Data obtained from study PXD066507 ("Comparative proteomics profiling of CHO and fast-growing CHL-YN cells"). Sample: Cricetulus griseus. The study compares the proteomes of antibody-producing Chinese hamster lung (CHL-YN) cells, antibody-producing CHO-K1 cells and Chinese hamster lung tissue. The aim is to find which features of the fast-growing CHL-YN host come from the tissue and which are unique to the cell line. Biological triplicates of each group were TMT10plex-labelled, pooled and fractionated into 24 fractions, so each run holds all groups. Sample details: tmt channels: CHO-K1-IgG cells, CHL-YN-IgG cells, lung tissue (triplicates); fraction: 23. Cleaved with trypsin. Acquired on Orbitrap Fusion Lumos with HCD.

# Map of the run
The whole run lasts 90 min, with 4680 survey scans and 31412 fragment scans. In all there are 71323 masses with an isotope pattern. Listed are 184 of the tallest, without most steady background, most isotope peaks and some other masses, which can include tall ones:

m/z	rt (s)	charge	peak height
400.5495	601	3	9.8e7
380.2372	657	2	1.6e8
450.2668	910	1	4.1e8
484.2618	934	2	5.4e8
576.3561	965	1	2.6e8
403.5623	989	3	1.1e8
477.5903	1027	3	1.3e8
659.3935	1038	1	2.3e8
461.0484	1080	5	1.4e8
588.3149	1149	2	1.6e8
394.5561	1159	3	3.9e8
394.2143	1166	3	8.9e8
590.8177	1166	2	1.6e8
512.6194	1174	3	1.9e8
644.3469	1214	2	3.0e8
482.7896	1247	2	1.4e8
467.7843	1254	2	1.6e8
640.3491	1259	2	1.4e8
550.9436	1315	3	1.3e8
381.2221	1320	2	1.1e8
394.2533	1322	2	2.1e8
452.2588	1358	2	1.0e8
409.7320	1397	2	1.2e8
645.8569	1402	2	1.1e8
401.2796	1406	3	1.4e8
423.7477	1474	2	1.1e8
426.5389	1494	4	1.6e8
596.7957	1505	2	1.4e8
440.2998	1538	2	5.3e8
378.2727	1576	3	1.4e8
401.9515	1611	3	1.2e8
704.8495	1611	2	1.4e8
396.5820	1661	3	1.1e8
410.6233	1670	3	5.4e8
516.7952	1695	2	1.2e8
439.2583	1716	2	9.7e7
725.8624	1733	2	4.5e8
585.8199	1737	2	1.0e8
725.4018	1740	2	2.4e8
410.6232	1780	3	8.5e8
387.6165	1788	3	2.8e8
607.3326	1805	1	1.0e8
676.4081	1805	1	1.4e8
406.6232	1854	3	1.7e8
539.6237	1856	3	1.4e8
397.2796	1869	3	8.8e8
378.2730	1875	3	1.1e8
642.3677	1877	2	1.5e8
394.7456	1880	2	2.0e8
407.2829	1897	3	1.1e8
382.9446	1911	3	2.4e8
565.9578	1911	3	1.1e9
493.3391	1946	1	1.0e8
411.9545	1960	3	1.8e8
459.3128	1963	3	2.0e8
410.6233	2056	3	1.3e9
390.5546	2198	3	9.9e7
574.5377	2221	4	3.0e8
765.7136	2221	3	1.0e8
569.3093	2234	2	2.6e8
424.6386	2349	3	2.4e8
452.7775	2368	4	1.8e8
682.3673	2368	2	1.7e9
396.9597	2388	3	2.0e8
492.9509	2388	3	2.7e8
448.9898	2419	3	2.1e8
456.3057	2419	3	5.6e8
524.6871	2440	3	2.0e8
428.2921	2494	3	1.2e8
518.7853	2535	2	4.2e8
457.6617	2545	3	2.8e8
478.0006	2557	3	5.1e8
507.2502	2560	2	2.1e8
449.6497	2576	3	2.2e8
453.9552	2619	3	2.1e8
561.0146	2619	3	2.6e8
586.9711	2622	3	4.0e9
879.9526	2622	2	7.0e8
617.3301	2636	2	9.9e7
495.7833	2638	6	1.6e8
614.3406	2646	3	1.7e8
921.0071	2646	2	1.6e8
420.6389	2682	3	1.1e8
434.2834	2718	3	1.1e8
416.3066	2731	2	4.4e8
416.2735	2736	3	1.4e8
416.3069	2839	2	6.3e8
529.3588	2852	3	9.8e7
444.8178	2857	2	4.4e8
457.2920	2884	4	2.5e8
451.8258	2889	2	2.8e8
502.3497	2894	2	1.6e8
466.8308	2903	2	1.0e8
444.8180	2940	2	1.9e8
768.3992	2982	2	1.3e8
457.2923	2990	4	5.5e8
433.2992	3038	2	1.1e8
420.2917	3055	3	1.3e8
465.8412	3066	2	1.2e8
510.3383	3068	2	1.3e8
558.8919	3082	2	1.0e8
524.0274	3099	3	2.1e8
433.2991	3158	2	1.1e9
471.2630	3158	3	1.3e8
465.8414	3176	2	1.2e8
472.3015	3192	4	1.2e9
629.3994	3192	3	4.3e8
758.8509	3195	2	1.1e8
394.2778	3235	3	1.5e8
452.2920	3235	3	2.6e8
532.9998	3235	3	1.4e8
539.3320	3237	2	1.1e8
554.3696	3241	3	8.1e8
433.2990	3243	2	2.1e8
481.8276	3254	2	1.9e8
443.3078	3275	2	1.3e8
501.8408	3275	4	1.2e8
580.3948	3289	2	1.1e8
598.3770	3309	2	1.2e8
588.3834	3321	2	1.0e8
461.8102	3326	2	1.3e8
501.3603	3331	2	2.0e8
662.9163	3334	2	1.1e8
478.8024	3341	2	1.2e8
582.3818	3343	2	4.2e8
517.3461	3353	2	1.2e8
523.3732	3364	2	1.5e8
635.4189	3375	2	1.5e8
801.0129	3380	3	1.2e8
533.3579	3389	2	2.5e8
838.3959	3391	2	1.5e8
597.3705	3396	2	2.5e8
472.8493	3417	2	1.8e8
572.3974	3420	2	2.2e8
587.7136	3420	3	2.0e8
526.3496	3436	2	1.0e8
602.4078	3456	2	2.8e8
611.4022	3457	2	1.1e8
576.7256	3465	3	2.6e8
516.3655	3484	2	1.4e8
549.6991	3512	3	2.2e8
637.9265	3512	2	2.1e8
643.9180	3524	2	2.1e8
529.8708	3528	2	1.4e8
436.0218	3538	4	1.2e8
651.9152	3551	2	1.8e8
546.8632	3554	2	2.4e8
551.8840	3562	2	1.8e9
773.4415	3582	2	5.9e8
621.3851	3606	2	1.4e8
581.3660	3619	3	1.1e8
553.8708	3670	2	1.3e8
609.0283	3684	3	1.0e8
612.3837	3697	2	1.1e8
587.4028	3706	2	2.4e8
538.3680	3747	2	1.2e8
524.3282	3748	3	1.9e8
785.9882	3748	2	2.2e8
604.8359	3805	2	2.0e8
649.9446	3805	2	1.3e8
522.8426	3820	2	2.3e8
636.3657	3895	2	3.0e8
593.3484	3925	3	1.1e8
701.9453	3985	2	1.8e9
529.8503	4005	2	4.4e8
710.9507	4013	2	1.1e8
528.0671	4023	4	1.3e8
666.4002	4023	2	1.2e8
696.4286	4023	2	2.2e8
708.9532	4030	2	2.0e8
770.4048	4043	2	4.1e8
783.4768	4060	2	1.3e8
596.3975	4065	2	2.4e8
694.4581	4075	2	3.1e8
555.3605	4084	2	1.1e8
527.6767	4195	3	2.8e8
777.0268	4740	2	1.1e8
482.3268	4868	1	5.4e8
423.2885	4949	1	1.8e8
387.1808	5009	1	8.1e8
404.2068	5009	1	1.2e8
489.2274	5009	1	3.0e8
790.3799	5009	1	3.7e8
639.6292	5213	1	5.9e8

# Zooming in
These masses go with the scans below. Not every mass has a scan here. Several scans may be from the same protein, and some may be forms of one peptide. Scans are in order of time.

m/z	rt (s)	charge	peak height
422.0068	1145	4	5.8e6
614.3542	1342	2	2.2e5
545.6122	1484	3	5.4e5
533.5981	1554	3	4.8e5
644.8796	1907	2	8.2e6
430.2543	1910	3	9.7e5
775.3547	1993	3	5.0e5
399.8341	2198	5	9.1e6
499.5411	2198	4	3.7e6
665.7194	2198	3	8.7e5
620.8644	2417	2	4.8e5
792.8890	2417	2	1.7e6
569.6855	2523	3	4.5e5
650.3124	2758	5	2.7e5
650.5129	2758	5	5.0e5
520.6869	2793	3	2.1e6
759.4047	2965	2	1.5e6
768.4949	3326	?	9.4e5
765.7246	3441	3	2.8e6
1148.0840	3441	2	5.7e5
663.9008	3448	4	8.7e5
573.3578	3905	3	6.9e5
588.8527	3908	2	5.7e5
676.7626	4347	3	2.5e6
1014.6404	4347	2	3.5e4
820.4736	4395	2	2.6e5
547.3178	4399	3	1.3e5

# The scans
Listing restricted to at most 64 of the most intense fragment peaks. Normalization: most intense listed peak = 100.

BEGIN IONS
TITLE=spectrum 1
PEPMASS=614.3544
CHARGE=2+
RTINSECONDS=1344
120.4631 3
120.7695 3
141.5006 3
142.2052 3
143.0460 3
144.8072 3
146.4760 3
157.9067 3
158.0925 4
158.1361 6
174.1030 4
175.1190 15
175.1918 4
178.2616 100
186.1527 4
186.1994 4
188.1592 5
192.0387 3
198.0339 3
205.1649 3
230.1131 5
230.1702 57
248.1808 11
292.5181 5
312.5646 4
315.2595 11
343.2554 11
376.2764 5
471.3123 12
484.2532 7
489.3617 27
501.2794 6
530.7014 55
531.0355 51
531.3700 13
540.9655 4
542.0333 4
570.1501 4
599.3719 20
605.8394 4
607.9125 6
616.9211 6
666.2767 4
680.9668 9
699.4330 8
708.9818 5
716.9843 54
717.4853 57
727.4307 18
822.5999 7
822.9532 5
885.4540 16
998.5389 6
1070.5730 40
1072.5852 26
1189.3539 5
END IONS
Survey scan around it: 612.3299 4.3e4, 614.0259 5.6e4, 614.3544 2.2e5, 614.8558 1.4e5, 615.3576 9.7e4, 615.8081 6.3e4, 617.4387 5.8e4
Peak labels: 175.1190 = y1; 501.2794 = y4; 885.4540 = y7; 343.2554 = b1; 471.3123 = b2; 599.3719 = b3; 727.4307 = b4; 158.0925 = y1-NH3; 484.2532 = y4-NH3; 315.2595 = a1; 699.4330 = a4; 605.8394 = parent-NH3^2; 230.1702 = tag ion
Best match: [+229.1629]-IQQQPTQR [0.50]

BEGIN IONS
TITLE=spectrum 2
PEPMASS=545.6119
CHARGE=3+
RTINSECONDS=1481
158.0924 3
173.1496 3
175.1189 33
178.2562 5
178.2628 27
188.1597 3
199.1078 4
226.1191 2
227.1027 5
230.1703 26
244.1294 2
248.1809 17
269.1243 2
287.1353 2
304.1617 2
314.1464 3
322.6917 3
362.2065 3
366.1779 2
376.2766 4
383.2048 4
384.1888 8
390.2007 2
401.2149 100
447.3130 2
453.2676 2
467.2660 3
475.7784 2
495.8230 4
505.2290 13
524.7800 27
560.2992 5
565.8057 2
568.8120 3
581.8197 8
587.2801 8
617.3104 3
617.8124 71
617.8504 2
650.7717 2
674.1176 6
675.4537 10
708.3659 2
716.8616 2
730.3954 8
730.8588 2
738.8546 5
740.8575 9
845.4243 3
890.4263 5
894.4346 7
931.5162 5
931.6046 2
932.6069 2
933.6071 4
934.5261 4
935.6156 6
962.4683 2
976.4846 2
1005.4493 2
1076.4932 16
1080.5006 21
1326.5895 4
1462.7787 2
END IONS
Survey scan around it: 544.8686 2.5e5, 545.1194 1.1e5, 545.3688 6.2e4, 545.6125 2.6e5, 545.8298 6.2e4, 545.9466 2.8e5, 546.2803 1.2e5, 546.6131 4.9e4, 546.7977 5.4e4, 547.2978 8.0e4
Peak labels: 175.1189 = y1; 304.1617 = y2; 401.2149 = y3; 587.2801 = y5; 565.8057 = y8^2; 390.2007 = b1; 505.2290 = b2; 467.2660 = b4^2; 524.7800 = b5^2; 560.2992 = b6^2; 617.8124 = b7^2; 730.8588 = b9^2; 158.0924 = y1-NH3; 287.1353 = y2-NH3; 383.2048 = y3-H2O; 384.1888 = y3-NH3; 362.2065 = a1; 199.1078 = internal-PE-CO; 227.1027 = internal-PE; 230.1703 = tag ion
Best match: [+229.1629]-C[+57.0215]DK[+229.1629]ADADPER [0.99]

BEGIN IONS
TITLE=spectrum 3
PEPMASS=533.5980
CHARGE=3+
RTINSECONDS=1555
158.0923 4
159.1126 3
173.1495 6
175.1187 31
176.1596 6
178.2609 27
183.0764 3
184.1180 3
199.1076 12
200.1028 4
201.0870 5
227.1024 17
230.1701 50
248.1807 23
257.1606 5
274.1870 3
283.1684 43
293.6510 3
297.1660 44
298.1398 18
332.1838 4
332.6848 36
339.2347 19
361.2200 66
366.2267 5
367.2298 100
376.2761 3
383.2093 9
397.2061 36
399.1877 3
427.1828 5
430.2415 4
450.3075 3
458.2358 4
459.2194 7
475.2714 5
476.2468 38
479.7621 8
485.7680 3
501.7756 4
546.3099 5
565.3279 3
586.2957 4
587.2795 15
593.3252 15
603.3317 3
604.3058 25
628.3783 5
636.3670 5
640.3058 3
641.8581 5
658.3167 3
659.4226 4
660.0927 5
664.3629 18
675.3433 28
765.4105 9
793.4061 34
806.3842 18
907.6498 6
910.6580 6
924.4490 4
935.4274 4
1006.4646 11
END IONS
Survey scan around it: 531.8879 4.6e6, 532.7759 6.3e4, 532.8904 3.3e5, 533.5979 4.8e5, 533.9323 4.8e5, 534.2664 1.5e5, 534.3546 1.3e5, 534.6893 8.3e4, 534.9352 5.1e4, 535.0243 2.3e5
Peak labels: 175.1187 = y1; 274.1870 = y2; 361.2200 = y3; 476.2468 = y4; 604.3058 = y5; 675.3433 = y6; 806.3842 = y7; 935.4274 = y8; 1006.4646 = y9; 367.2298 = b1; 184.1180 = b1^2; 593.3252 = b3; 297.1660 = b3^2; 664.3629 = b4; 332.6848 = b4^2; 793.4061 = b5; 397.2061 = b5^2; 924.4490 = b6; 158.0923 = y1-NH3; 257.1606 = y2-NH3; 458.2358 = y4-H2O; 459.2194 = y4-NH3; 586.2957 = y5-H2O; 587.2795 = y5-NH3; 293.6510 = y5-H2O^2; 658.3167 = y6-NH3; 339.2347 = a1; 565.3279 = a3; 636.3670 = a4; 765.4105 = a5; 183.0764 = internal-EA-H2O; 199.1076 = internal-PE-CO; 200.1028 = internal-AQ; 201.0870 = internal-EA; 227.1024 = internal-PE; 298.1398 = internal-PEA; 427.1828 = internal-PEAE; 230.1701 = tag ion
Best match: [+229.1629]-HPEAEMAQN[+0.9840]SVR [0.99]

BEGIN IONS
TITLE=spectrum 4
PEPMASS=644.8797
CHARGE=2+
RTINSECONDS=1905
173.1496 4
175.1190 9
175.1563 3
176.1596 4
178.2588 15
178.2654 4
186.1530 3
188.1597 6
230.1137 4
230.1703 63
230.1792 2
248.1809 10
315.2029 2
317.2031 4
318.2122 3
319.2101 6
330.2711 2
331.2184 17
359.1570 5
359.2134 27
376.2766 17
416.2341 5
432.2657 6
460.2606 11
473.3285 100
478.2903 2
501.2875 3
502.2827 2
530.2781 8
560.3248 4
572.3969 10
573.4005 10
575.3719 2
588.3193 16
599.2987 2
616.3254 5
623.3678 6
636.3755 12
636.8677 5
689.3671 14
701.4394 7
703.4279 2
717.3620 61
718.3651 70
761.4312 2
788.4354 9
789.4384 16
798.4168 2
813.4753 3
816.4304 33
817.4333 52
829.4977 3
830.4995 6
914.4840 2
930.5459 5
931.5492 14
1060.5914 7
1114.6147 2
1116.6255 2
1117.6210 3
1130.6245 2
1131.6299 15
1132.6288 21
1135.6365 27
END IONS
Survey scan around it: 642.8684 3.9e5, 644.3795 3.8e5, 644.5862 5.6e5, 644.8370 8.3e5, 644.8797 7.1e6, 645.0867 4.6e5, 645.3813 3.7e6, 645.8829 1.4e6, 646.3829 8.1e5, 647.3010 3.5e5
Peak labels: 376.2766 = y1; 473.3285 = y2; 572.3969 = y3; 701.4394 = y4; 829.4977 = y5; 930.5459 = y6; 359.2134 = b1; 460.2606 = b2; 588.3193 = b3; 717.3620 = b4; 816.4304 = b5; 798.4168 = b5-H2O; 331.2184 = a1; 432.2657 = a2; 560.3248 = a3; 689.3671 = a4; 788.4354 = a5; 230.1137 = internal-TQ; 359.1570 = internal-TQE; 230.1703 = tag ion
Best match: [+229.1629]-ETQEVPK[+229.1629] [0.99]

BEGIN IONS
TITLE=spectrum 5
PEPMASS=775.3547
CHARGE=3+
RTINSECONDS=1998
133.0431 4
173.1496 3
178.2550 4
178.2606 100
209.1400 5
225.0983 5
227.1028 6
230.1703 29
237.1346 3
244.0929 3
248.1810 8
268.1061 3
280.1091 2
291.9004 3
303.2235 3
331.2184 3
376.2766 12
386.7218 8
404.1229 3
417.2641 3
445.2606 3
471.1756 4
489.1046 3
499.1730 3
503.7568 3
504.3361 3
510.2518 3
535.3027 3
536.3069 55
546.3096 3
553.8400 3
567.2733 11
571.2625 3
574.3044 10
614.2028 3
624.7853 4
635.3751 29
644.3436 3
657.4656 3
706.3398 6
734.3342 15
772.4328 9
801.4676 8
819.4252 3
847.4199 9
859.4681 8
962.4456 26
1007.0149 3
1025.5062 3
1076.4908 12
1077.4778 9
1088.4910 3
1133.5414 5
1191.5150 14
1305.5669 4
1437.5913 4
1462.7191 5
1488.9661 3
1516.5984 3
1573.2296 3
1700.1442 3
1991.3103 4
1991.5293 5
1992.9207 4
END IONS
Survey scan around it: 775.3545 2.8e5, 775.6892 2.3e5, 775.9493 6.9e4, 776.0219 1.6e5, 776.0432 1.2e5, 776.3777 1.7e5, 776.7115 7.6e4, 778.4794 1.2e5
Peak labels: 376.2766 = y1; 536.3069 = y2; 635.3751 = y3; 772.4328 = y4; 386.7218 = y4^2; 859.4681 = y5; 510.2518 = y6^2; 1133.5414 = y8; 567.2733 = y8^2; 624.7853 = y9^2; 331.2184 = b1; 445.2606 = b2; 574.3044 = b3; 734.3342 = b4; 847.4199 = b5; 962.4456 = b6; 1076.4908 = b7; 1191.5150 = b8; 1305.5669 = b10; 303.2235 = a1; 417.2641 = a2; 546.3096 = a3; 706.3398 = a4; 819.4252 = a5; 209.1400 = internal-HV-CO; 225.0983 = internal-SH; 237.1346 = internal-HV; 244.0929 = internal-NE; 404.1229 = internal-NEC[+57.0215]; 133.0431 = immonium C(cam); 230.1703 = tag ion
Best match: [+229.1629]-TNEC[+57.0215]LDNN[+0.9840]GGC[+57.0215]SHVC[+57.0215]K[+229.1629] [0.98]

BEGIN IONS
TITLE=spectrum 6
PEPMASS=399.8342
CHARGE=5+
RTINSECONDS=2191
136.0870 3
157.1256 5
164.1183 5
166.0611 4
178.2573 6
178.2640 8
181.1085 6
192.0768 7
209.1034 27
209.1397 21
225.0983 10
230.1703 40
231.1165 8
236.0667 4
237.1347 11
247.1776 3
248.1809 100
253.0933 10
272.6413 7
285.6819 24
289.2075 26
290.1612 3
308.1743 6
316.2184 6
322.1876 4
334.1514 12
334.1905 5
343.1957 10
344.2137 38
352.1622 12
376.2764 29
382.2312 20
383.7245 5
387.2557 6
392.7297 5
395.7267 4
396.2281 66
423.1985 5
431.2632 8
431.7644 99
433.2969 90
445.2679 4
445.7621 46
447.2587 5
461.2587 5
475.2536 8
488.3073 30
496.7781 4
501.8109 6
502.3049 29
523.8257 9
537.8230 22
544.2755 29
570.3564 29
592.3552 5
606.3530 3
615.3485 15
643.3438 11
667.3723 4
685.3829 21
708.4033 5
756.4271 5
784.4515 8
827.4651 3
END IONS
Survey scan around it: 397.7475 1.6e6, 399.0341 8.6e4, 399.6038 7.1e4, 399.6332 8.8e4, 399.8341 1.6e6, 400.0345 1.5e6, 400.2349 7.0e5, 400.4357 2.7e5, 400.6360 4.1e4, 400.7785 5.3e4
Peak labels: 376.2764 = y1; 433.2969 = y2; 570.3564 = y3; 285.6819 = y3^2; 685.3829 = y4; 343.1957 = y4^2; 784.4515 = y5; 392.7297 = y5^2; 461.2587 = y6^2; 667.3723 = y4-H2O; 334.1905 = y4-H2O^2; 383.7245 = y5-H2O^2; 396.2281 = parent-H2O^5; 352.1622 = internal-HVD; 230.1703 = tag ion
Best match: [+229.1629]-FPVVTIMGHVDHGK[+229.1629] [0.55]

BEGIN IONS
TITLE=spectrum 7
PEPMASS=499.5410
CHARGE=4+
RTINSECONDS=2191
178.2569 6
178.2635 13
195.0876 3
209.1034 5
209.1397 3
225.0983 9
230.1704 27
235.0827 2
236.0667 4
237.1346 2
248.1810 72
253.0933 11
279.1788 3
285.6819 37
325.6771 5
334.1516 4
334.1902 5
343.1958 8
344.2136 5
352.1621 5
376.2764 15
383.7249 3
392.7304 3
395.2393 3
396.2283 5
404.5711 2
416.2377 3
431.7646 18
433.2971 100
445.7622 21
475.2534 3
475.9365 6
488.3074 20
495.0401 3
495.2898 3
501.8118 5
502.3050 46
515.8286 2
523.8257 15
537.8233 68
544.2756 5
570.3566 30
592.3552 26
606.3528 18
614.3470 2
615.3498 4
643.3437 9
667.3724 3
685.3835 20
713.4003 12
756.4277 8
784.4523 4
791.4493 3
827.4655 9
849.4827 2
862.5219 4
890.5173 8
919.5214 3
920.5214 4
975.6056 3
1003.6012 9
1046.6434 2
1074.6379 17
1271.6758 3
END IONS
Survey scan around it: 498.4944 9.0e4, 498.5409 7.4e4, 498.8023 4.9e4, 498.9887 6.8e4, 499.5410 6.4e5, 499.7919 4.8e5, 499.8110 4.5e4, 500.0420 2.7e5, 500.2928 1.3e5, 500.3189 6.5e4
Peak labels: 376.2764 = y1; 433.2971 = y2; 570.3566 = y3; 285.6819 = y3^2; 685.3835 = y4; 343.1958 = y4^2; 784.4523 = y5; 392.7304 = y5^2; 667.3724 = y4-H2O; 334.1902 = y4-H2O^2; 383.7249 = y5-H2O^2; 495.0401 = parent-H2O^4; 352.1621 = internal-HVD; 230.1704 = tag ion; 495.2898 = parent-H2O^4 M+1
Best match: [+229.1629]-FPVVTIMGHVDHGK[+229.1629] [0.70]

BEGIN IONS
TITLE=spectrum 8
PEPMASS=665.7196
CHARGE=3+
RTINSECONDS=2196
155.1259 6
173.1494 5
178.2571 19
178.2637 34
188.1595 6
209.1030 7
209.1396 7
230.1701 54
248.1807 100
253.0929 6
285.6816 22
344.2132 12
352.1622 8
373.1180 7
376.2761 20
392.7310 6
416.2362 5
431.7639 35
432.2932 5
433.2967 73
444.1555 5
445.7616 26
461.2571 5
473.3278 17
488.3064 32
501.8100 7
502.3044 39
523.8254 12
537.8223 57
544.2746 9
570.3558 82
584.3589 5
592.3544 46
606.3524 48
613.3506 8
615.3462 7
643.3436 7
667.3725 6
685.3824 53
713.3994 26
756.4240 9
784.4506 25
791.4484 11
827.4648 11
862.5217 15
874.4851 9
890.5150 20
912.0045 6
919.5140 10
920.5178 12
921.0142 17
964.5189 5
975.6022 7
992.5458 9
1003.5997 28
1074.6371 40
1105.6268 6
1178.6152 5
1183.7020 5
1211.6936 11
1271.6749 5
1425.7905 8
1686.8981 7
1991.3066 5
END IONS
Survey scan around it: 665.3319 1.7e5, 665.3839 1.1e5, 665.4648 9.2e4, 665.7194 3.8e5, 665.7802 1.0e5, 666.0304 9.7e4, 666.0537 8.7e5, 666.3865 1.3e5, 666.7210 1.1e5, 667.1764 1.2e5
Peak labels: 376.2761 = y1; 433.2967 = y2; 570.3558 = y3; 285.6816 = y3^2; 685.3824 = y4; 784.4506 = y5; 392.7310 = y5^2; 461.2571 = y6^2; 1074.6371 = b8; 1211.6936 = b9; 606.3524 = b9^2; 1425.7905 = b11; 713.3994 = b11^2; 667.3725 = y4-H2O; 352.1622 = internal-HVD; 230.1701 = tag ion
Best match: [+229.1629]-FPVVTIMGHVDHGK[+229.1629] [0.50]

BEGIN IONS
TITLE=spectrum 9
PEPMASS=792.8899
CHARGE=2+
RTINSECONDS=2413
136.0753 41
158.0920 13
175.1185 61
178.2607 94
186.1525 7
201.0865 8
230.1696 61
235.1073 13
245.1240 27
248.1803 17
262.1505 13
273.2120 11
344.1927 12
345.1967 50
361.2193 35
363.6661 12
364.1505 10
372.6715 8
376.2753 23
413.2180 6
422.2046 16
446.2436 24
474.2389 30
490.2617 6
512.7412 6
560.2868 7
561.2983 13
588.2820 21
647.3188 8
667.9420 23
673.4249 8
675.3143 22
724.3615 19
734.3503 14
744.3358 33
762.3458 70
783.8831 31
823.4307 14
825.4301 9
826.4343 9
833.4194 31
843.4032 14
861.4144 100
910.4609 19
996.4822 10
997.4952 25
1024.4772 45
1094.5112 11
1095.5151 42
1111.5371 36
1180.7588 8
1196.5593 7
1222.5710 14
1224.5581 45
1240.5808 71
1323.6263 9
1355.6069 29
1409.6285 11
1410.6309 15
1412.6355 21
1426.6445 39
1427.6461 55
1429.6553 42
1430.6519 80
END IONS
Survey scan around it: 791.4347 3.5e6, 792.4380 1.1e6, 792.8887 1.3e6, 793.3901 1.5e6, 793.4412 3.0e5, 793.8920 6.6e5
Peak labels: 175.1185 = y1; 262.1505 = y2; 361.2193 = y3; 490.2617 = y4; 561.2983 = y5; 724.3615 = y6; 823.4307 = y7; 910.4609 = y8; 997.4952 = y9; 1111.5371 = y10; 1240.5808 = y11; 345.1967 = b1; 474.2389 = b2; 588.2820 = b3; 675.3143 = b4; 762.3458 = b5; 861.4144 = b6; 1024.4772 = b7; 1095.5151 = b8; 1224.5581 = b9; 1323.6263 = b10; 158.0920 = y1-NH3; 245.1240 = y2-NH3; 344.1927 = y3-NH3; 1094.5112 = y10-NH3; 1222.5710 = y11-H2O; 744.3358 = b5-H2O; 843.4032 = b6-H2O; 446.2436 = a2; 560.2868 = a3; 647.3188 = a4; 734.3503 = a5; 833.4194 = a6; 996.4822 = a7; 1196.5593 = a9; 783.8831 = parent-H2O^2; 201.0865 = internal-AE; 235.1073 = internal-YA; 364.1505 = internal-YAE; 136.0753 = immonium Y; 230.1696 = tag ion
Best match: [+229.1629]-DENSSVYAEVSR [0.99]

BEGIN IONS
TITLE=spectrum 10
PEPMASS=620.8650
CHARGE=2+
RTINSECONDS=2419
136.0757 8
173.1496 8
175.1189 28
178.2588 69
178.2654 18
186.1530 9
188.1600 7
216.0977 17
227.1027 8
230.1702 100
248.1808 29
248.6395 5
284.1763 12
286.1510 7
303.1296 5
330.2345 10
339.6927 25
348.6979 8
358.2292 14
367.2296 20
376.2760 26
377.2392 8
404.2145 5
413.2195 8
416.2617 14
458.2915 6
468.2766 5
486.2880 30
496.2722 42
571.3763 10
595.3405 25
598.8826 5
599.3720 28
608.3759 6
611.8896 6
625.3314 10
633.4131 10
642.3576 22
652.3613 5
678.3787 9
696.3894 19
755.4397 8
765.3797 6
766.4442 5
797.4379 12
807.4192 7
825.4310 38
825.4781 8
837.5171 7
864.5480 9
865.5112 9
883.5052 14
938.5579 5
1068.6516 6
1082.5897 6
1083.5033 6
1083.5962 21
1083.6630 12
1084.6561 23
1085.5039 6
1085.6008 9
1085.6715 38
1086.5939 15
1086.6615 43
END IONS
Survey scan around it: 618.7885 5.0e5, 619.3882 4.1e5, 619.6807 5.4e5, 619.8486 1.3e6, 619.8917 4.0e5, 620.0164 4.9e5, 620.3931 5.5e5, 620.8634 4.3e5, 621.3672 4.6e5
Peak labels: 175.1189 = y1; 416.2617 = y3; 642.3576 = y5; 755.4397 = y6; 883.5052 = y7; 358.2292 = b1; 486.2880 = b2; 599.3720 = b3; 938.5579 = b6; 286.1510 = y2-NH3; 625.3314 = y5-NH3; 468.2766 = b2-H2O; 330.2345 = a1; 458.2915 = a2; 571.3763 = a3; 230.1702 = tag ion
Best match: [+229.1629]-QQIPEIQR [0.99]

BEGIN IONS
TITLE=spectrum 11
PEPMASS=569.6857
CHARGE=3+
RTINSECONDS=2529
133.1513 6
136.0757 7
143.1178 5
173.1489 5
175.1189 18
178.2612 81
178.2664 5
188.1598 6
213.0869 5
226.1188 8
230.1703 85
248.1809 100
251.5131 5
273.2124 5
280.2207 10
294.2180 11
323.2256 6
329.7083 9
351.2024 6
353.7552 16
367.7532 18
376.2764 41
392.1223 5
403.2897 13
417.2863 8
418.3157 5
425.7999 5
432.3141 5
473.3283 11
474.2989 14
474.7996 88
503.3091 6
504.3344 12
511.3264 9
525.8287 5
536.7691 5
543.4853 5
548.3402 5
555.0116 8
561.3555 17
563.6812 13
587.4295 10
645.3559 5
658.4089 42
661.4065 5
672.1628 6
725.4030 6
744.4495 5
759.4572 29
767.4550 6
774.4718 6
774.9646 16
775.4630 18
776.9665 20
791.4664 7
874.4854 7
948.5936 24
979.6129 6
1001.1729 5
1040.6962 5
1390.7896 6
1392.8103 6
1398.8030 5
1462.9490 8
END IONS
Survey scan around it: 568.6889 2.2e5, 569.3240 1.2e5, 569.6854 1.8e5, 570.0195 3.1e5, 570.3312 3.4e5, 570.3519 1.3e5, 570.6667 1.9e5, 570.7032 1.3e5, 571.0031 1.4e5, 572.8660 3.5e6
Peak labels: 376.2764 = y1; 504.3344 = y2; 561.3555 = y3; 658.4089 = y4; 329.7083 = y4^2; 759.4572 = y5; 874.4854 = y6; 587.4295 = b1; 294.2180 = b1^2; 367.7532 = b2^2; 417.2863 = b3^2; 948.5936 = b4; 474.7996 = b4^2; 563.6812 = parent-H2O^3; 230.1703 = tag ion
Best match: [+229.1629]-K[+229.1629]FVDTPGQK[+229.1629] [0.99]

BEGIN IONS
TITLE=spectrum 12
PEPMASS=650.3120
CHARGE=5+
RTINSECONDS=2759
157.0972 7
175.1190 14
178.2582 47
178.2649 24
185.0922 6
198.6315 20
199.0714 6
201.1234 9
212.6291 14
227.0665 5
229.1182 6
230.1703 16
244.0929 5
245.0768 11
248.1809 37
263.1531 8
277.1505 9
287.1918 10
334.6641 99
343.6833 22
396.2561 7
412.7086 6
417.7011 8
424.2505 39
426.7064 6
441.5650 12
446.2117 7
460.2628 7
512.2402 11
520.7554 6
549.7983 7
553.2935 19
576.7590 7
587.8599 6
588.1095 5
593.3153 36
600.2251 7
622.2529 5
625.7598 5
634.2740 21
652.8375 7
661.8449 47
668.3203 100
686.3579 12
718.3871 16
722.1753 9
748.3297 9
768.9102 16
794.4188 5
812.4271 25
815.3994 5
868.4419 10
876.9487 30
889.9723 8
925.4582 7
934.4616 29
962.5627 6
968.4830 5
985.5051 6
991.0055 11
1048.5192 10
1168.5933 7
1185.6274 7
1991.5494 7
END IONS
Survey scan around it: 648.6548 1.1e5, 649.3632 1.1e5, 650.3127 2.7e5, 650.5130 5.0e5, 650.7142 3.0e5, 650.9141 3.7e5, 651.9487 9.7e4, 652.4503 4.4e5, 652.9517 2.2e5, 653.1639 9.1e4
Peak labels: 175.1190 = y1; 460.2628 = y3; 686.3579 = y5; 343.6833 = y5^2; 815.3994 = y6; 985.5051 = y8; 549.7983 = y9^2; 1185.6274 = y10; 593.3153 = y10^2; 661.8449 = y11^2; 441.5650 = y11^3; 718.3871 = y12^2; 768.9102 = y13^2; 812.4271 = y14^2; 876.9487 = y15^2; 934.4616 = y16^2; 991.0055 = y17^2; 1048.5192 = y18^2; 287.1918 = b1; 424.2505 = b2; 212.6291 = b2^2; 553.2935 = b3; 277.1505 = b3^2; 668.3203 = b4; 334.6641 = b4^2; 426.7064 = b6^2; 512.2402 = b8^2; 576.7590 = b9^2; 634.2740 = b10^2; 748.3297 = b12^2; 968.4830 = y8-NH3; 1168.5933 = y10-NH3; 652.8375 = y11-H2O^2; 868.4419 = y15-NH3^2; 925.4582 = y16-H2O^2; 417.7011 = b6-H2O^2; 446.2117 = b7-H2O^2; 625.7598 = b10-NH3^2; 396.2561 = a2; 157.0972 = internal-PS-CO; 185.0922 = internal-PS; 201.1234 = internal-SI; 227.0665 = internal-ED-H2O; 229.1182 = internal-DL; 244.0929 = internal-NE; 245.0768 = internal-ED; 600.2251 = internal-PSGNED; 230.1703 = tag ion
Best match: [+229.1629]-GHEDPSGNEDLDESTIHSIAVEPERER [0.99]

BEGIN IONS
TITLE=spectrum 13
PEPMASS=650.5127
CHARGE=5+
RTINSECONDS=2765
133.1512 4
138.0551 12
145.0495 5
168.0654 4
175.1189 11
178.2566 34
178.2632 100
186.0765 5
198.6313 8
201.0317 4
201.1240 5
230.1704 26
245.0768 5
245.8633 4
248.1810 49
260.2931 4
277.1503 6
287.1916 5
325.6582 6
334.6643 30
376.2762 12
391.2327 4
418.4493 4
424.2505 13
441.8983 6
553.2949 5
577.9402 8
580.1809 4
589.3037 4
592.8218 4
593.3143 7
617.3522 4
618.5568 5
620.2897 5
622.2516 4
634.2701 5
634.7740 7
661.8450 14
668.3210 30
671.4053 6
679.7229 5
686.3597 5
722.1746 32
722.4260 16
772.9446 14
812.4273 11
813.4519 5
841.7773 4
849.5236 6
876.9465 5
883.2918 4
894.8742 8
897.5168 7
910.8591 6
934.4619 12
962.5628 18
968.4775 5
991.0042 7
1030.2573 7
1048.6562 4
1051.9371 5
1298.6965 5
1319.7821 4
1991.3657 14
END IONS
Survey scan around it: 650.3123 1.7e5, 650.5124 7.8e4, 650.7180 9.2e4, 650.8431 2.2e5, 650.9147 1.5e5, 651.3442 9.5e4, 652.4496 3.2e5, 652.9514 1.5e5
Peak labels: 175.1189 = y1; 589.3037 = y4; 686.3597 = y5; 593.3143 = y10^2; 661.8450 = y11^2; 812.4273 = y14^2; 876.9465 = y15^2; 934.4619 = y16^2; 991.0042 = y17^2; 287.1916 = b1; 424.2505 = b2; 553.2949 = b3; 277.1503 = b3^2; 668.3210 = b4; 334.6643 = b4^2; 634.2701 = b10^2; 968.4775 = y8-NH3; 325.6582 = b4-H2O^2; 230.1704 = tag ion; 634.7740 = b10^2 M+1
Best match: [+229.1629]-GHEDPSGNEDLDESTIHSIAVEPERER picked at isotope +1 [0.99]

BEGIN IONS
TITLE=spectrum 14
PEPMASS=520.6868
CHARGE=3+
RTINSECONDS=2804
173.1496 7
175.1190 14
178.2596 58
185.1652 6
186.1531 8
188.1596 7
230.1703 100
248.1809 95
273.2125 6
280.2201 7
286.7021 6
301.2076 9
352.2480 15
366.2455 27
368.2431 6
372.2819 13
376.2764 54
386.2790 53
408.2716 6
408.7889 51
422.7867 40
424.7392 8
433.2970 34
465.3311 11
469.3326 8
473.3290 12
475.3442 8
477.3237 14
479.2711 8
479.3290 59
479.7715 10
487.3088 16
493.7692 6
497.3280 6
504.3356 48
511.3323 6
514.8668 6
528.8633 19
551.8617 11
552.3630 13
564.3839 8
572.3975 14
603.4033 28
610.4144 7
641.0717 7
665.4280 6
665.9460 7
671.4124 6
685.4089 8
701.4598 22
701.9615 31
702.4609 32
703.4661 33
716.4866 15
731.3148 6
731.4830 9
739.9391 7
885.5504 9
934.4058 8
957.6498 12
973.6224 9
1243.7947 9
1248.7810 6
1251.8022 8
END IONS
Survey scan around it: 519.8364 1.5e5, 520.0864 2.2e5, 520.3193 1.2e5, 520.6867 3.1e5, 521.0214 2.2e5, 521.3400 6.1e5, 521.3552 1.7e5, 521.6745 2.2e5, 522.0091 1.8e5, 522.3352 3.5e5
Peak labels: 376.2764 = y1; 433.2970 = y2; 504.3356 = y3; 603.4033 = y4; 716.4866 = y5; 973.6224 = y8; 731.4830 = b3; 366.2455 = b3^2; 422.7867 = b4^2; 957.6498 = b5; 479.3290 = b5^2; 528.8633 = b6^2; 564.3839 = b7^2; 230.1703 = tag ion
Best match: [+229.1629]-K[+229.1629]GSILVAGK[+229.1629] [0.99]

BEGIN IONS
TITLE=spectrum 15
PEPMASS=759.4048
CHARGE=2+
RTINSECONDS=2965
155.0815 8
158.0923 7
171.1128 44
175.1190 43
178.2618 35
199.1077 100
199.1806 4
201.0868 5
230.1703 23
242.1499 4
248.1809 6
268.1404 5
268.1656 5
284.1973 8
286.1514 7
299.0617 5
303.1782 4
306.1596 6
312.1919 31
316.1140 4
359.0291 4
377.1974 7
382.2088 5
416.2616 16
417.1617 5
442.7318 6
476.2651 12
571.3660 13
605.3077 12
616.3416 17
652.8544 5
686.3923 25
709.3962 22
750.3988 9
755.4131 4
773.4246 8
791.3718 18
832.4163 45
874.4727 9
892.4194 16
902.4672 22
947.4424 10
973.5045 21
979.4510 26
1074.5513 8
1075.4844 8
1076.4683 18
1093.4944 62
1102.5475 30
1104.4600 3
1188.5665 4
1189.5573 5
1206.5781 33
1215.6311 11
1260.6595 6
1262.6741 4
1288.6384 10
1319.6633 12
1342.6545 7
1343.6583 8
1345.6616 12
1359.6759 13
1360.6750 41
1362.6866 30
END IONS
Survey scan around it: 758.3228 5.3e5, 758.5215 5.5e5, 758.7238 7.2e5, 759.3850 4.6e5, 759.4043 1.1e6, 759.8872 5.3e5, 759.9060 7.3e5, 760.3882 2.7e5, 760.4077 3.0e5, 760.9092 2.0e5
Peak labels: 175.1190 = y1; 303.1782 = y2; 416.2616 = y3; 616.3416 = y5; 832.4163 = y7; 947.4424 = y8; 571.3660 = b2; 686.3923 = b3; 773.4246 = b4; 902.4672 = b5; 973.5045 = b6; 1102.5475 = b7; 1215.6311 = b8; 158.0923 = y1-NH3; 286.1514 = y2-NH3; 755.4131 = b4-H2O; 442.7318 = b5-H2O^2; 874.4727 = a5; 1074.5513 = a7; 750.3988 = parent-H2O^2; 417.1617 = internal-SEAE; 230.1703 = tag ion
Best match: [+229.1629]-LK[+100.0160]DSEAELQR [0.90]

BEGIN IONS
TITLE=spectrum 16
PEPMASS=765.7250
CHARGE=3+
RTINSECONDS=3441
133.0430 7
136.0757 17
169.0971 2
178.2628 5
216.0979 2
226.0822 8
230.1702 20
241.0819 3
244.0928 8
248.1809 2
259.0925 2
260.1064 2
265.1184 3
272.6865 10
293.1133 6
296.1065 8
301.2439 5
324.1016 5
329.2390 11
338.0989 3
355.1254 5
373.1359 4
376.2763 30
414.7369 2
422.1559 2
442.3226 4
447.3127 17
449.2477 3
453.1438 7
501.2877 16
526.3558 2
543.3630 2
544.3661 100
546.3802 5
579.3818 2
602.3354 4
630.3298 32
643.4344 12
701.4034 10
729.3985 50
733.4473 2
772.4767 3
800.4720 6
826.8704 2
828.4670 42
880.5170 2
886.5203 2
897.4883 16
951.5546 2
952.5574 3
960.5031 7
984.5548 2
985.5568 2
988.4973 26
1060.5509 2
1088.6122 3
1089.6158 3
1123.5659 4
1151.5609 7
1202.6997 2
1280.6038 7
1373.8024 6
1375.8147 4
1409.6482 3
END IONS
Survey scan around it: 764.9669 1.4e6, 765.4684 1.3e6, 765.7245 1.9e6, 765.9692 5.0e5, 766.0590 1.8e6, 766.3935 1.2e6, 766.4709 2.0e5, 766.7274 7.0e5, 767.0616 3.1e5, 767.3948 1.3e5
Peak labels: 376.2763 = y1; 447.3127 = y2; 544.3661 = y3; 272.6865 = y3^2; 643.4344 = y4; 772.4767 = y5; 886.5203 = y6; 329.2390 = b1; 501.2877 = b3; 630.3298 = b4; 729.3985 = b5; 828.4670 = b6; 988.4973 = b7; 1151.5609 = b8; 1280.6038 = b9; 1409.6482 = b10; 526.3558 = y3-H2O; 301.2439 = a1; 602.3354 = a4; 701.4034 = a5; 800.4720 = a6; 960.5031 = a7; 1123.5659 = a8; 169.0971 = internal-PA; 216.0979 = internal-EN-CO; 226.0822 = internal-EN-H2O; 241.0819 = internal-EE-H2O; 244.0928 = internal-EN; 259.0925 = internal-EE; 260.1064 = internal-VC[+57.0215]; 265.1184 = internal-YE-CO; 293.1133 = internal-YE; 296.1065 = internal-C[+57.0215]Y-CO; 324.1016 = internal-C[+57.0215]Y; 355.1254 = internal-EEN-H2O; 373.1359 = internal-EEN; 422.1559 = internal-YEE; 453.1438 = internal-C[+57.0215]YE; 133.0430 = immonium C(cam); 136.0757 = immonium Y; 230.1702 = tag ion
Best match: [+229.1629]-VGDEVVC[+57.0215]YEENEVPAK[+229.1629] [0.99]

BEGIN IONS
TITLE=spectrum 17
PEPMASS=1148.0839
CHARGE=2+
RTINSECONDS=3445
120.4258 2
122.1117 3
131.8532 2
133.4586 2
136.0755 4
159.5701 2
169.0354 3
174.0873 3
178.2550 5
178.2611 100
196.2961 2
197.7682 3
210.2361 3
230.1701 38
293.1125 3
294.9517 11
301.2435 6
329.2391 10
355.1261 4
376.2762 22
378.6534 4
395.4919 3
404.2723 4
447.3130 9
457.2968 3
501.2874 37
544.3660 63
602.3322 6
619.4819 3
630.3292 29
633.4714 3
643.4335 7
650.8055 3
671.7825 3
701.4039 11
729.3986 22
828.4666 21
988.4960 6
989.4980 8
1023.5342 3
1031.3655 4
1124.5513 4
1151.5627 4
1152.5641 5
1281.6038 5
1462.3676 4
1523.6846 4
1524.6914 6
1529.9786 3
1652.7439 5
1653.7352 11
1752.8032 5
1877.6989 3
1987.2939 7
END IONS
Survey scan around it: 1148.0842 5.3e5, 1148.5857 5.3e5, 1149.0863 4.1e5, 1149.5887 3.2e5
Same neutral mass as scan 16, in a different charge state and at about the same time. The peaks in common include that scan's b5, b6, b7, b8, y1, y2, y3 and y4.
Peak labels: 376.2762 = y1; 447.3130 = y2; 544.3660 = y3; 643.4335 = y4; 329.2391 = b1; 501.2874 = b3; 630.3292 = b4; 729.3986 = b5; 828.4666 = b6; 988.4960 = b7; 1151.5627 = b8; 1523.6846 = b11; 1652.7439 = b12; 301.2435 = a1; 602.3322 = a4; 701.4039 = a5; 293.1125 = internal-YE; 136.0755 = immonium Y; 230.1701 = tag ion; 1152.5641 = b8 M+1; 1524.6914 = b11 M+1
Best match: [+229.1629]-VGDEVVC[+57.0215]YEENEVPAK[+229.1629] [0.99]

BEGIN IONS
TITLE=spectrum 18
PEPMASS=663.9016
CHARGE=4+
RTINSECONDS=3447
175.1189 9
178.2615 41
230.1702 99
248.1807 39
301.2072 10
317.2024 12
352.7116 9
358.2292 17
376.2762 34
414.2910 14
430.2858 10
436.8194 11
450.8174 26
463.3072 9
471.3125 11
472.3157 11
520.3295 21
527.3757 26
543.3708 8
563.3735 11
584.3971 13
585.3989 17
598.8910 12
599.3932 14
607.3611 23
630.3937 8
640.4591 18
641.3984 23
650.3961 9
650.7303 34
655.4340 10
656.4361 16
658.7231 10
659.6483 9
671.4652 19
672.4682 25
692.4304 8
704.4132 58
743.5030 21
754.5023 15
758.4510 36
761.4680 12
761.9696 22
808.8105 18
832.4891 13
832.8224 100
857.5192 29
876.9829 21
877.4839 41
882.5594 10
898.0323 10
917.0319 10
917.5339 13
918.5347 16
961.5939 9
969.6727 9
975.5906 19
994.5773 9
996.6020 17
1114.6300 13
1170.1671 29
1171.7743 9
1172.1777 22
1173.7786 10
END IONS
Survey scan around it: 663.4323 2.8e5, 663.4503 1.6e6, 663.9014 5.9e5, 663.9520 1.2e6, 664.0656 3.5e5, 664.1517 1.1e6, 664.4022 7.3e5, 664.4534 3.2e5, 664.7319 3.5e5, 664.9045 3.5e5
Peak labels: 376.2762 = y1; 463.3072 = y2; 520.3295 = y3; 607.3611 = y4; 704.4132 = y5; 352.7116 = y5^2; 1114.6300 = y9; 876.9829 = y14^2; 317.2024 = b1; 430.2858 = b2; 543.3708 = b3; 450.8174 = b4^2; 563.3735 = b6^2; 598.8910 = b7^2; 650.3961 = b13^3; 761.4680 = b9-NH3^2; 659.6483 = parent-NH3^4; 230.1702 = tag ion; 599.3932 = b7^2 M+1; 761.9696 = b9-NH3^2 M+1; 877.4839 = y14^2 M+1
Best match: [+229.1629]-SILK[+229.1629]PQAWRPLAEPSGSK[+229.1629] [0.99]

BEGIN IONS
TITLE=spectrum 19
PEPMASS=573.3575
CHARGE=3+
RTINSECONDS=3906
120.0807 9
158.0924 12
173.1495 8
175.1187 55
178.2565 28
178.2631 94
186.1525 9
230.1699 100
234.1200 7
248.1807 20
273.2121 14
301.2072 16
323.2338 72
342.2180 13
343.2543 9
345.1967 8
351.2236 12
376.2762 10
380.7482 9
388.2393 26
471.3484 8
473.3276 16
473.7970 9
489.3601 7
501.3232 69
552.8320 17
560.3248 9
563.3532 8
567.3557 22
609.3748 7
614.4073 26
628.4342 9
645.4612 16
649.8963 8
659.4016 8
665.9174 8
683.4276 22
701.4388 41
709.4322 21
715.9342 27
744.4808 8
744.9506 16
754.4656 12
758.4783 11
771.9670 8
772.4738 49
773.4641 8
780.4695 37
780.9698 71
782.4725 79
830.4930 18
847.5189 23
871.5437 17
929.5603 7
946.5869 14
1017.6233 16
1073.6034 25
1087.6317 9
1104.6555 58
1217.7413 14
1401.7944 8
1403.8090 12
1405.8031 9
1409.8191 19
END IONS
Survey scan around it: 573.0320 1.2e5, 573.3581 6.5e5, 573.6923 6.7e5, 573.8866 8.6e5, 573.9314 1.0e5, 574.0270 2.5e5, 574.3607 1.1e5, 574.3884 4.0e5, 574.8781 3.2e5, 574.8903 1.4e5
Peak labels: 175.1187 = y1; 645.4612 = y3; 323.2338 = y3^2; 380.7482 = y4^2; 847.5189 = y5; 946.5869 = y6; 473.7970 = y6^2; 1017.6233 = y7; 1104.6555 = y8; 552.8320 = y8^2; 1217.7413 = y9; 609.3748 = y9^2; 665.9174 = y10^2; 709.4322 = y11^2; 301.2072 = b1; 388.2393 = b2; 501.3232 = b3; 614.4073 = b4; 701.4388 = b5; 772.4738 = b6; 871.5437 = b7; 1073.6034 = b9; 715.9342 = b10^2; 158.0924 = y1-NH3; 628.4342 = y3-NH3; 830.4930 = y5-NH3; 929.5603 = y6-NH3; 1087.6317 = y8-NH3; 683.4276 = b5-H2O; 754.4656 = b6-H2O; 273.2121 = a1; 473.3276 = a3; 744.4808 = a6; 567.3557 = parent-H2O^3; 471.3484 = internal-K[+229.1629]L; 560.3248 = internal-SDK[+229.1629]; 230.1699 = tag ion
Best match: [+229.1629]-ASLISAVSDK[+229.1629]LR [0.99]

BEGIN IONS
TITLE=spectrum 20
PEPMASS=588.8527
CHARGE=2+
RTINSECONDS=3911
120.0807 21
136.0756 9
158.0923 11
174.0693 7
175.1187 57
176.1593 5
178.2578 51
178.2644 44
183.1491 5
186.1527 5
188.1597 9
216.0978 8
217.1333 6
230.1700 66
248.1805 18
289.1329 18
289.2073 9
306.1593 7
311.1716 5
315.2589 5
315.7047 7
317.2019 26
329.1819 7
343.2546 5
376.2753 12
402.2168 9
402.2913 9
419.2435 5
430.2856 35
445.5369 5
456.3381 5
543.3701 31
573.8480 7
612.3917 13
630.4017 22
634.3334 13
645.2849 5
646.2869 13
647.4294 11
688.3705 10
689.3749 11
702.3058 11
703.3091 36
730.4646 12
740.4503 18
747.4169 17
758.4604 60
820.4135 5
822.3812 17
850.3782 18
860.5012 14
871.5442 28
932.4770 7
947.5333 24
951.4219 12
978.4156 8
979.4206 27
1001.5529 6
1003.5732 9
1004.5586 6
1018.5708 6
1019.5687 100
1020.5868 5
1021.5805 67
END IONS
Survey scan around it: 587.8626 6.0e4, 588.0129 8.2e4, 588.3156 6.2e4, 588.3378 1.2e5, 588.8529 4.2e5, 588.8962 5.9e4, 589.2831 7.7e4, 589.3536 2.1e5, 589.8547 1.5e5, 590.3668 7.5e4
Peak labels: 175.1187 = y1; 306.1593 = y2; 419.2435 = y3; 634.3334 = y5; 747.4169 = y6; 860.5012 = y7; 317.2019 = b1; 430.2856 = b2; 543.3701 = b3; 630.4017 = b4; 758.4604 = b5; 871.5442 = b6; 158.0923 = y1-NH3; 289.1329 = y2-NH3; 402.2168 = y3-NH3; 612.3917 = b4-H2O; 740.4503 = b5-H2O; 289.2073 = a1; 402.2913 = a2; 730.4646 = a5; 311.1716 = internal-ISQ-H2O; 329.1819 = internal-ISQ; 230.1700 = tag ion
Best match: [+229.1629]-SIISQLMR [0.99]

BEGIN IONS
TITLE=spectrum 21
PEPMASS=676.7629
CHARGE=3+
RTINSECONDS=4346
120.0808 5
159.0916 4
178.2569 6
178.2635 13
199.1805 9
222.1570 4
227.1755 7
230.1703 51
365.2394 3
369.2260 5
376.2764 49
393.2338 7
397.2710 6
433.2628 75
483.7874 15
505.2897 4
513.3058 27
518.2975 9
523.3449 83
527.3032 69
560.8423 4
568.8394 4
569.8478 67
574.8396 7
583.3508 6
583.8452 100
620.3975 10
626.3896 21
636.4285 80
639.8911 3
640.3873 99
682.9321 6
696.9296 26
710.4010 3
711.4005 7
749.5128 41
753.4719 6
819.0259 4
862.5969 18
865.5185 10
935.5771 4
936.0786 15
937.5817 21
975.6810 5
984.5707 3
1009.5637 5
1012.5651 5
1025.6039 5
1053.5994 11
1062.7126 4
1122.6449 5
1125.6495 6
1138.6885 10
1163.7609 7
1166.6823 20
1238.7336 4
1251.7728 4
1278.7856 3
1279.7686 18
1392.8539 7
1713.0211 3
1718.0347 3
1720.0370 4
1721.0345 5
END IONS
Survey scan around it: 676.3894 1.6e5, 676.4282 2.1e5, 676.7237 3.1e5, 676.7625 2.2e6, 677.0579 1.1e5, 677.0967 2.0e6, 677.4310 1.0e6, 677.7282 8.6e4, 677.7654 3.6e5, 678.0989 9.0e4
Peak labels: 376.2764 = y1; 523.3449 = y2; 636.4285 = y3; 749.5128 = y4; 862.5969 = y5; 975.6810 = y6; 1062.7126 = y7; 1163.7609 = y8; 1278.7856 = y9; 639.8911 = y9^2; 393.2338 = b1; 865.5185 = b3; 433.2628 = b3^2; 483.7874 = b4^2; 1053.5994 = b5; 527.3032 = b5^2; 1166.6823 = b6; 583.8452 = b6^2; 1279.7686 = b7; 640.3873 = b7^2; 1392.8539 = b8; 696.9296 = b8^2; 753.4719 = b9^2; 518.2975 = b5-H2O^2; 574.8396 = b6-H2O^2; 365.2394 = a1; 1025.6039 = a5; 1138.6885 = a6; 1251.7728 = a7; 199.1805 = internal-LL-CO; 227.1755 = internal-LL; 120.0808 = immonium F; 230.1703 = tag ion
Best match: [+229.1629]-YK[+229.1629]DTSLLILFK[+229.1629] [0.99]

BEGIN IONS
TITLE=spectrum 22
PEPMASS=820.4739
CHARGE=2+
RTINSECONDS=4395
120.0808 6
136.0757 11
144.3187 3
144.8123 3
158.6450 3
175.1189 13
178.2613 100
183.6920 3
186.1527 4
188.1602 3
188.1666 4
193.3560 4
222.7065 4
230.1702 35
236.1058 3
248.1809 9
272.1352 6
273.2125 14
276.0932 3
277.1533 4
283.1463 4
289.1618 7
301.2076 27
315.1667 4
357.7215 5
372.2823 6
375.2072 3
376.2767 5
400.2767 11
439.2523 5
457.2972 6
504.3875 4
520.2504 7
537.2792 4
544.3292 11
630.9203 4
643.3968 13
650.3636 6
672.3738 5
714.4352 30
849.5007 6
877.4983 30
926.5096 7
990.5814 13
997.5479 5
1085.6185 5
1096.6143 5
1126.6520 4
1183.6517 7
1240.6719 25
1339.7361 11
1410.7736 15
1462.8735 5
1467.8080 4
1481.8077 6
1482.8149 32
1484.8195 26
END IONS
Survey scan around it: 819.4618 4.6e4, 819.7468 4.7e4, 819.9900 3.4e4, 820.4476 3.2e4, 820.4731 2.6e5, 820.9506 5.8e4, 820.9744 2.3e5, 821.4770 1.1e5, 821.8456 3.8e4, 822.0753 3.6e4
Peak labels: 175.1189 = y1; 289.1618 = y2; 537.2792 = y4; 650.3636 = y5; 926.5096 = y7; 997.5479 = y8; 1096.6143 = y9; 1183.6517 = y10; 1240.6719 = y11; 1339.7361 = y12; 301.2076 = b1; 400.2767 = b2; 457.2972 = b3; 544.3292 = b4; 643.3968 = b5; 714.4352 = b6; 877.4983 = b7; 990.5814 = b8; 272.1352 = y2-NH3; 520.2504 = y4-NH3; 273.2125 = a1; 372.2823 = a2; 849.5007 = a7; 277.1533 = internal-YL; 315.1667 = internal-GSVA; 120.0808 = immonium F; 136.0757 = immonium Y; 230.1702 = tag ion
Best match: [+229.1629]-AVGSVAYLLFTNR [0.99]

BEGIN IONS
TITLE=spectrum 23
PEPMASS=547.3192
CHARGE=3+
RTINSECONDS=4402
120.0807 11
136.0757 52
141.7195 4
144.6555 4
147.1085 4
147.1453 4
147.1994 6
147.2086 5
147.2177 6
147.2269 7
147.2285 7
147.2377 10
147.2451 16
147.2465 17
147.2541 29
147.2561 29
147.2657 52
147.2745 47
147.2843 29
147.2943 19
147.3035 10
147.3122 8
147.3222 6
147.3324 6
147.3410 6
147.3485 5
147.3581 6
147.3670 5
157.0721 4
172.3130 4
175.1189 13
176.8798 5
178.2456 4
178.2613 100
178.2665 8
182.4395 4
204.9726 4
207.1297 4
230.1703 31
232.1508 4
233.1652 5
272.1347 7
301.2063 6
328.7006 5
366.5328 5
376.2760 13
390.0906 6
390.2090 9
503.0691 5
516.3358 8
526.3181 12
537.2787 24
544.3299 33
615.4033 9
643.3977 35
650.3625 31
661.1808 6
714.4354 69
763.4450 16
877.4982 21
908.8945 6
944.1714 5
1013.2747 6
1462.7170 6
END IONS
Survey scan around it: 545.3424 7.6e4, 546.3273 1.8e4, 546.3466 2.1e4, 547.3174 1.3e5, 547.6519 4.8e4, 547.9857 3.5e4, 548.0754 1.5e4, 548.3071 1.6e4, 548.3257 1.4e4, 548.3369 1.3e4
The same neutral mass as scan 22, in a different charge state and at about the same time. The peaks in common include that scan's b1, b4, b5, b6, b7, y1, y4 and y5.
Peak labels: 175.1189 = y1; 390.2090 = y3; 537.2787 = y4; 650.3625 = y5; 763.4450 = y6; 301.2063 = b1; 544.3299 = b4; 643.3977 = b5; 714.4354 = b6; 877.4982 = b7; 272.1347 = y2-NH3; 526.3181 = b4-H2O; 516.3358 = a4; 615.4033 = a5; 120.0807 = immonium F; 136.0757 = immonium Y; 230.1703 = tag ion
Best match: [+229.1629]-AVGSVAYLLFTNR [0.99]

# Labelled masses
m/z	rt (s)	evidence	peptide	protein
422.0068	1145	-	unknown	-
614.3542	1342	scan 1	[+229.1629]-IQQQPTQR (uncertain)	Svil, if the peptide is right
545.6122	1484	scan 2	[+229.1629]-C[+57.0215]DK[+229.1629]ADADPER	Mtif2
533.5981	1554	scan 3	[+229.1629]-HPEAEMAQN[+0.9840]SVR	Junction plakoglobin (G3HLU9)
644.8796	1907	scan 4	[+229.1629]-ETQEVPK[+229.1629]	peptidylprolyl isomerase (G3HI06)
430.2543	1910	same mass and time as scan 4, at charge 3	[+229.1629]-ETQEVPK[+229.1629]	peptidylprolyl isomerase (G3HI06)
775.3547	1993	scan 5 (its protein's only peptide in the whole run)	[+229.1629]-TNEC[+57.0215]LDNN[+0.9840]GGC[+57.0215]SHVC[+57.0215]K[+229.1629]	LDLR (rests on one peptide)
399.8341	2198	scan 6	[+229.1629]-FPVVTIMGHVDHGK[+229.1629] (uncertain)	Mtif2, if the peptide is right
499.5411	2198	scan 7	[+229.1629]-FPVVTIMGHVDHGK[+229.1629] (uncertain)	Mtif2, if the peptide is right
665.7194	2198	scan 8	[+229.1629]-FPVVTIMGHVDHGK[+229.1629] (uncertain)	Mtif2, if the peptide is right
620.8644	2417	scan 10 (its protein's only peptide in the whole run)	[+229.1629]-QQIPEIQR	Dhx57 (rests on one peptide)
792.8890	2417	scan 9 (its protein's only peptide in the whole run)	[+229.1629]-DENSSVYAEVSR	Ttl (rests on one peptide)
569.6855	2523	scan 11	[+229.1629]-K[+229.1629]FVDTPGQK[+229.1629]	Ssb
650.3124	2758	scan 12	[+229.1629]-GHEDPSGNEDLDESTIHSIAVEPERER	Svil
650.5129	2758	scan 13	[+229.1629]-GHEDPSGNEDLDESTIHSIAVEPERER picked at isotope +1	Svil
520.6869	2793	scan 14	[+229.1629]-K[+229.1629]GSILVAGK[+229.1629]	Mtif2
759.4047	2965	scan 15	[+229.1629]-LK[+100.0160]DSEAELQR	Septin-7 (A0A061I6G9)
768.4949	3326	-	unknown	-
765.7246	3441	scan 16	[+229.1629]-VGDEVVC[+57.0215]YEENEVPAK[+229.1629]	Mtif2
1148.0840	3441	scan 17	[+229.1629]-VGDEVVC[+57.0215]YEENEVPAK[+229.1629]	Mtif2
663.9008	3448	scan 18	[+229.1629]-SILK[+229.1629]PQAWRPLAEPSGSK[+229.1629]	Svil
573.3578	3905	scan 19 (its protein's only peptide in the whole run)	[+229.1629]-ASLISAVSDK[+229.1629]LR	Tumor susceptibility protein (A0A061I931) (rests on one peptide)
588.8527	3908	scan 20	[+229.1629]-SIISQLMR	Antiviral innate immune response receptor RIG-I (A0A061IKY7)
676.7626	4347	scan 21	[+229.1629]-YK[+229.1629]DTSLLILFK[+229.1629]	Ssb
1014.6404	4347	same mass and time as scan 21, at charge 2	[+229.1629]-YK[+229.1629]DTSLLILFK[+229.1629]	Ssb
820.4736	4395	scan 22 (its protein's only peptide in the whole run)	[+229.1629]-AVGSVAYLLFTNR	LDLR (rests on one peptide)
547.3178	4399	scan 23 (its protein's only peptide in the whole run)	[+229.1629]-AVGSVAYLLFTNR	LDLR (rests on one peptide)

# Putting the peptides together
- Scans 2, 14, 16 and 17: 3 peptides of Translation initiation factor IF-2, mitochondrial (Mtif2, A0A061IMM1). These scans cover residues 297-306, 390-398 and 712-727 of its 734 residues. Scans 6, 7 and 8 may belong here too.
- Scans 5, 22 and 23: 2 peptides of Low-density lipoprotein receptor (LDLR, P35950). These scans cover residues 316-331 and 395-407 of its 862 residues.
- Scans 11 and 21: 2 peptides of Lupus La protein homolog (Ssb, G3GU92). These scans cover residues 166-185 of its 407 residues.
- Scans 12, 13 and 18: 2 peptides of Supervillin (Svil, A0A8C2LUD8). These scans cover residues 521-547 and 968-985 of its 2254 residues. Scan 1 may belong here too.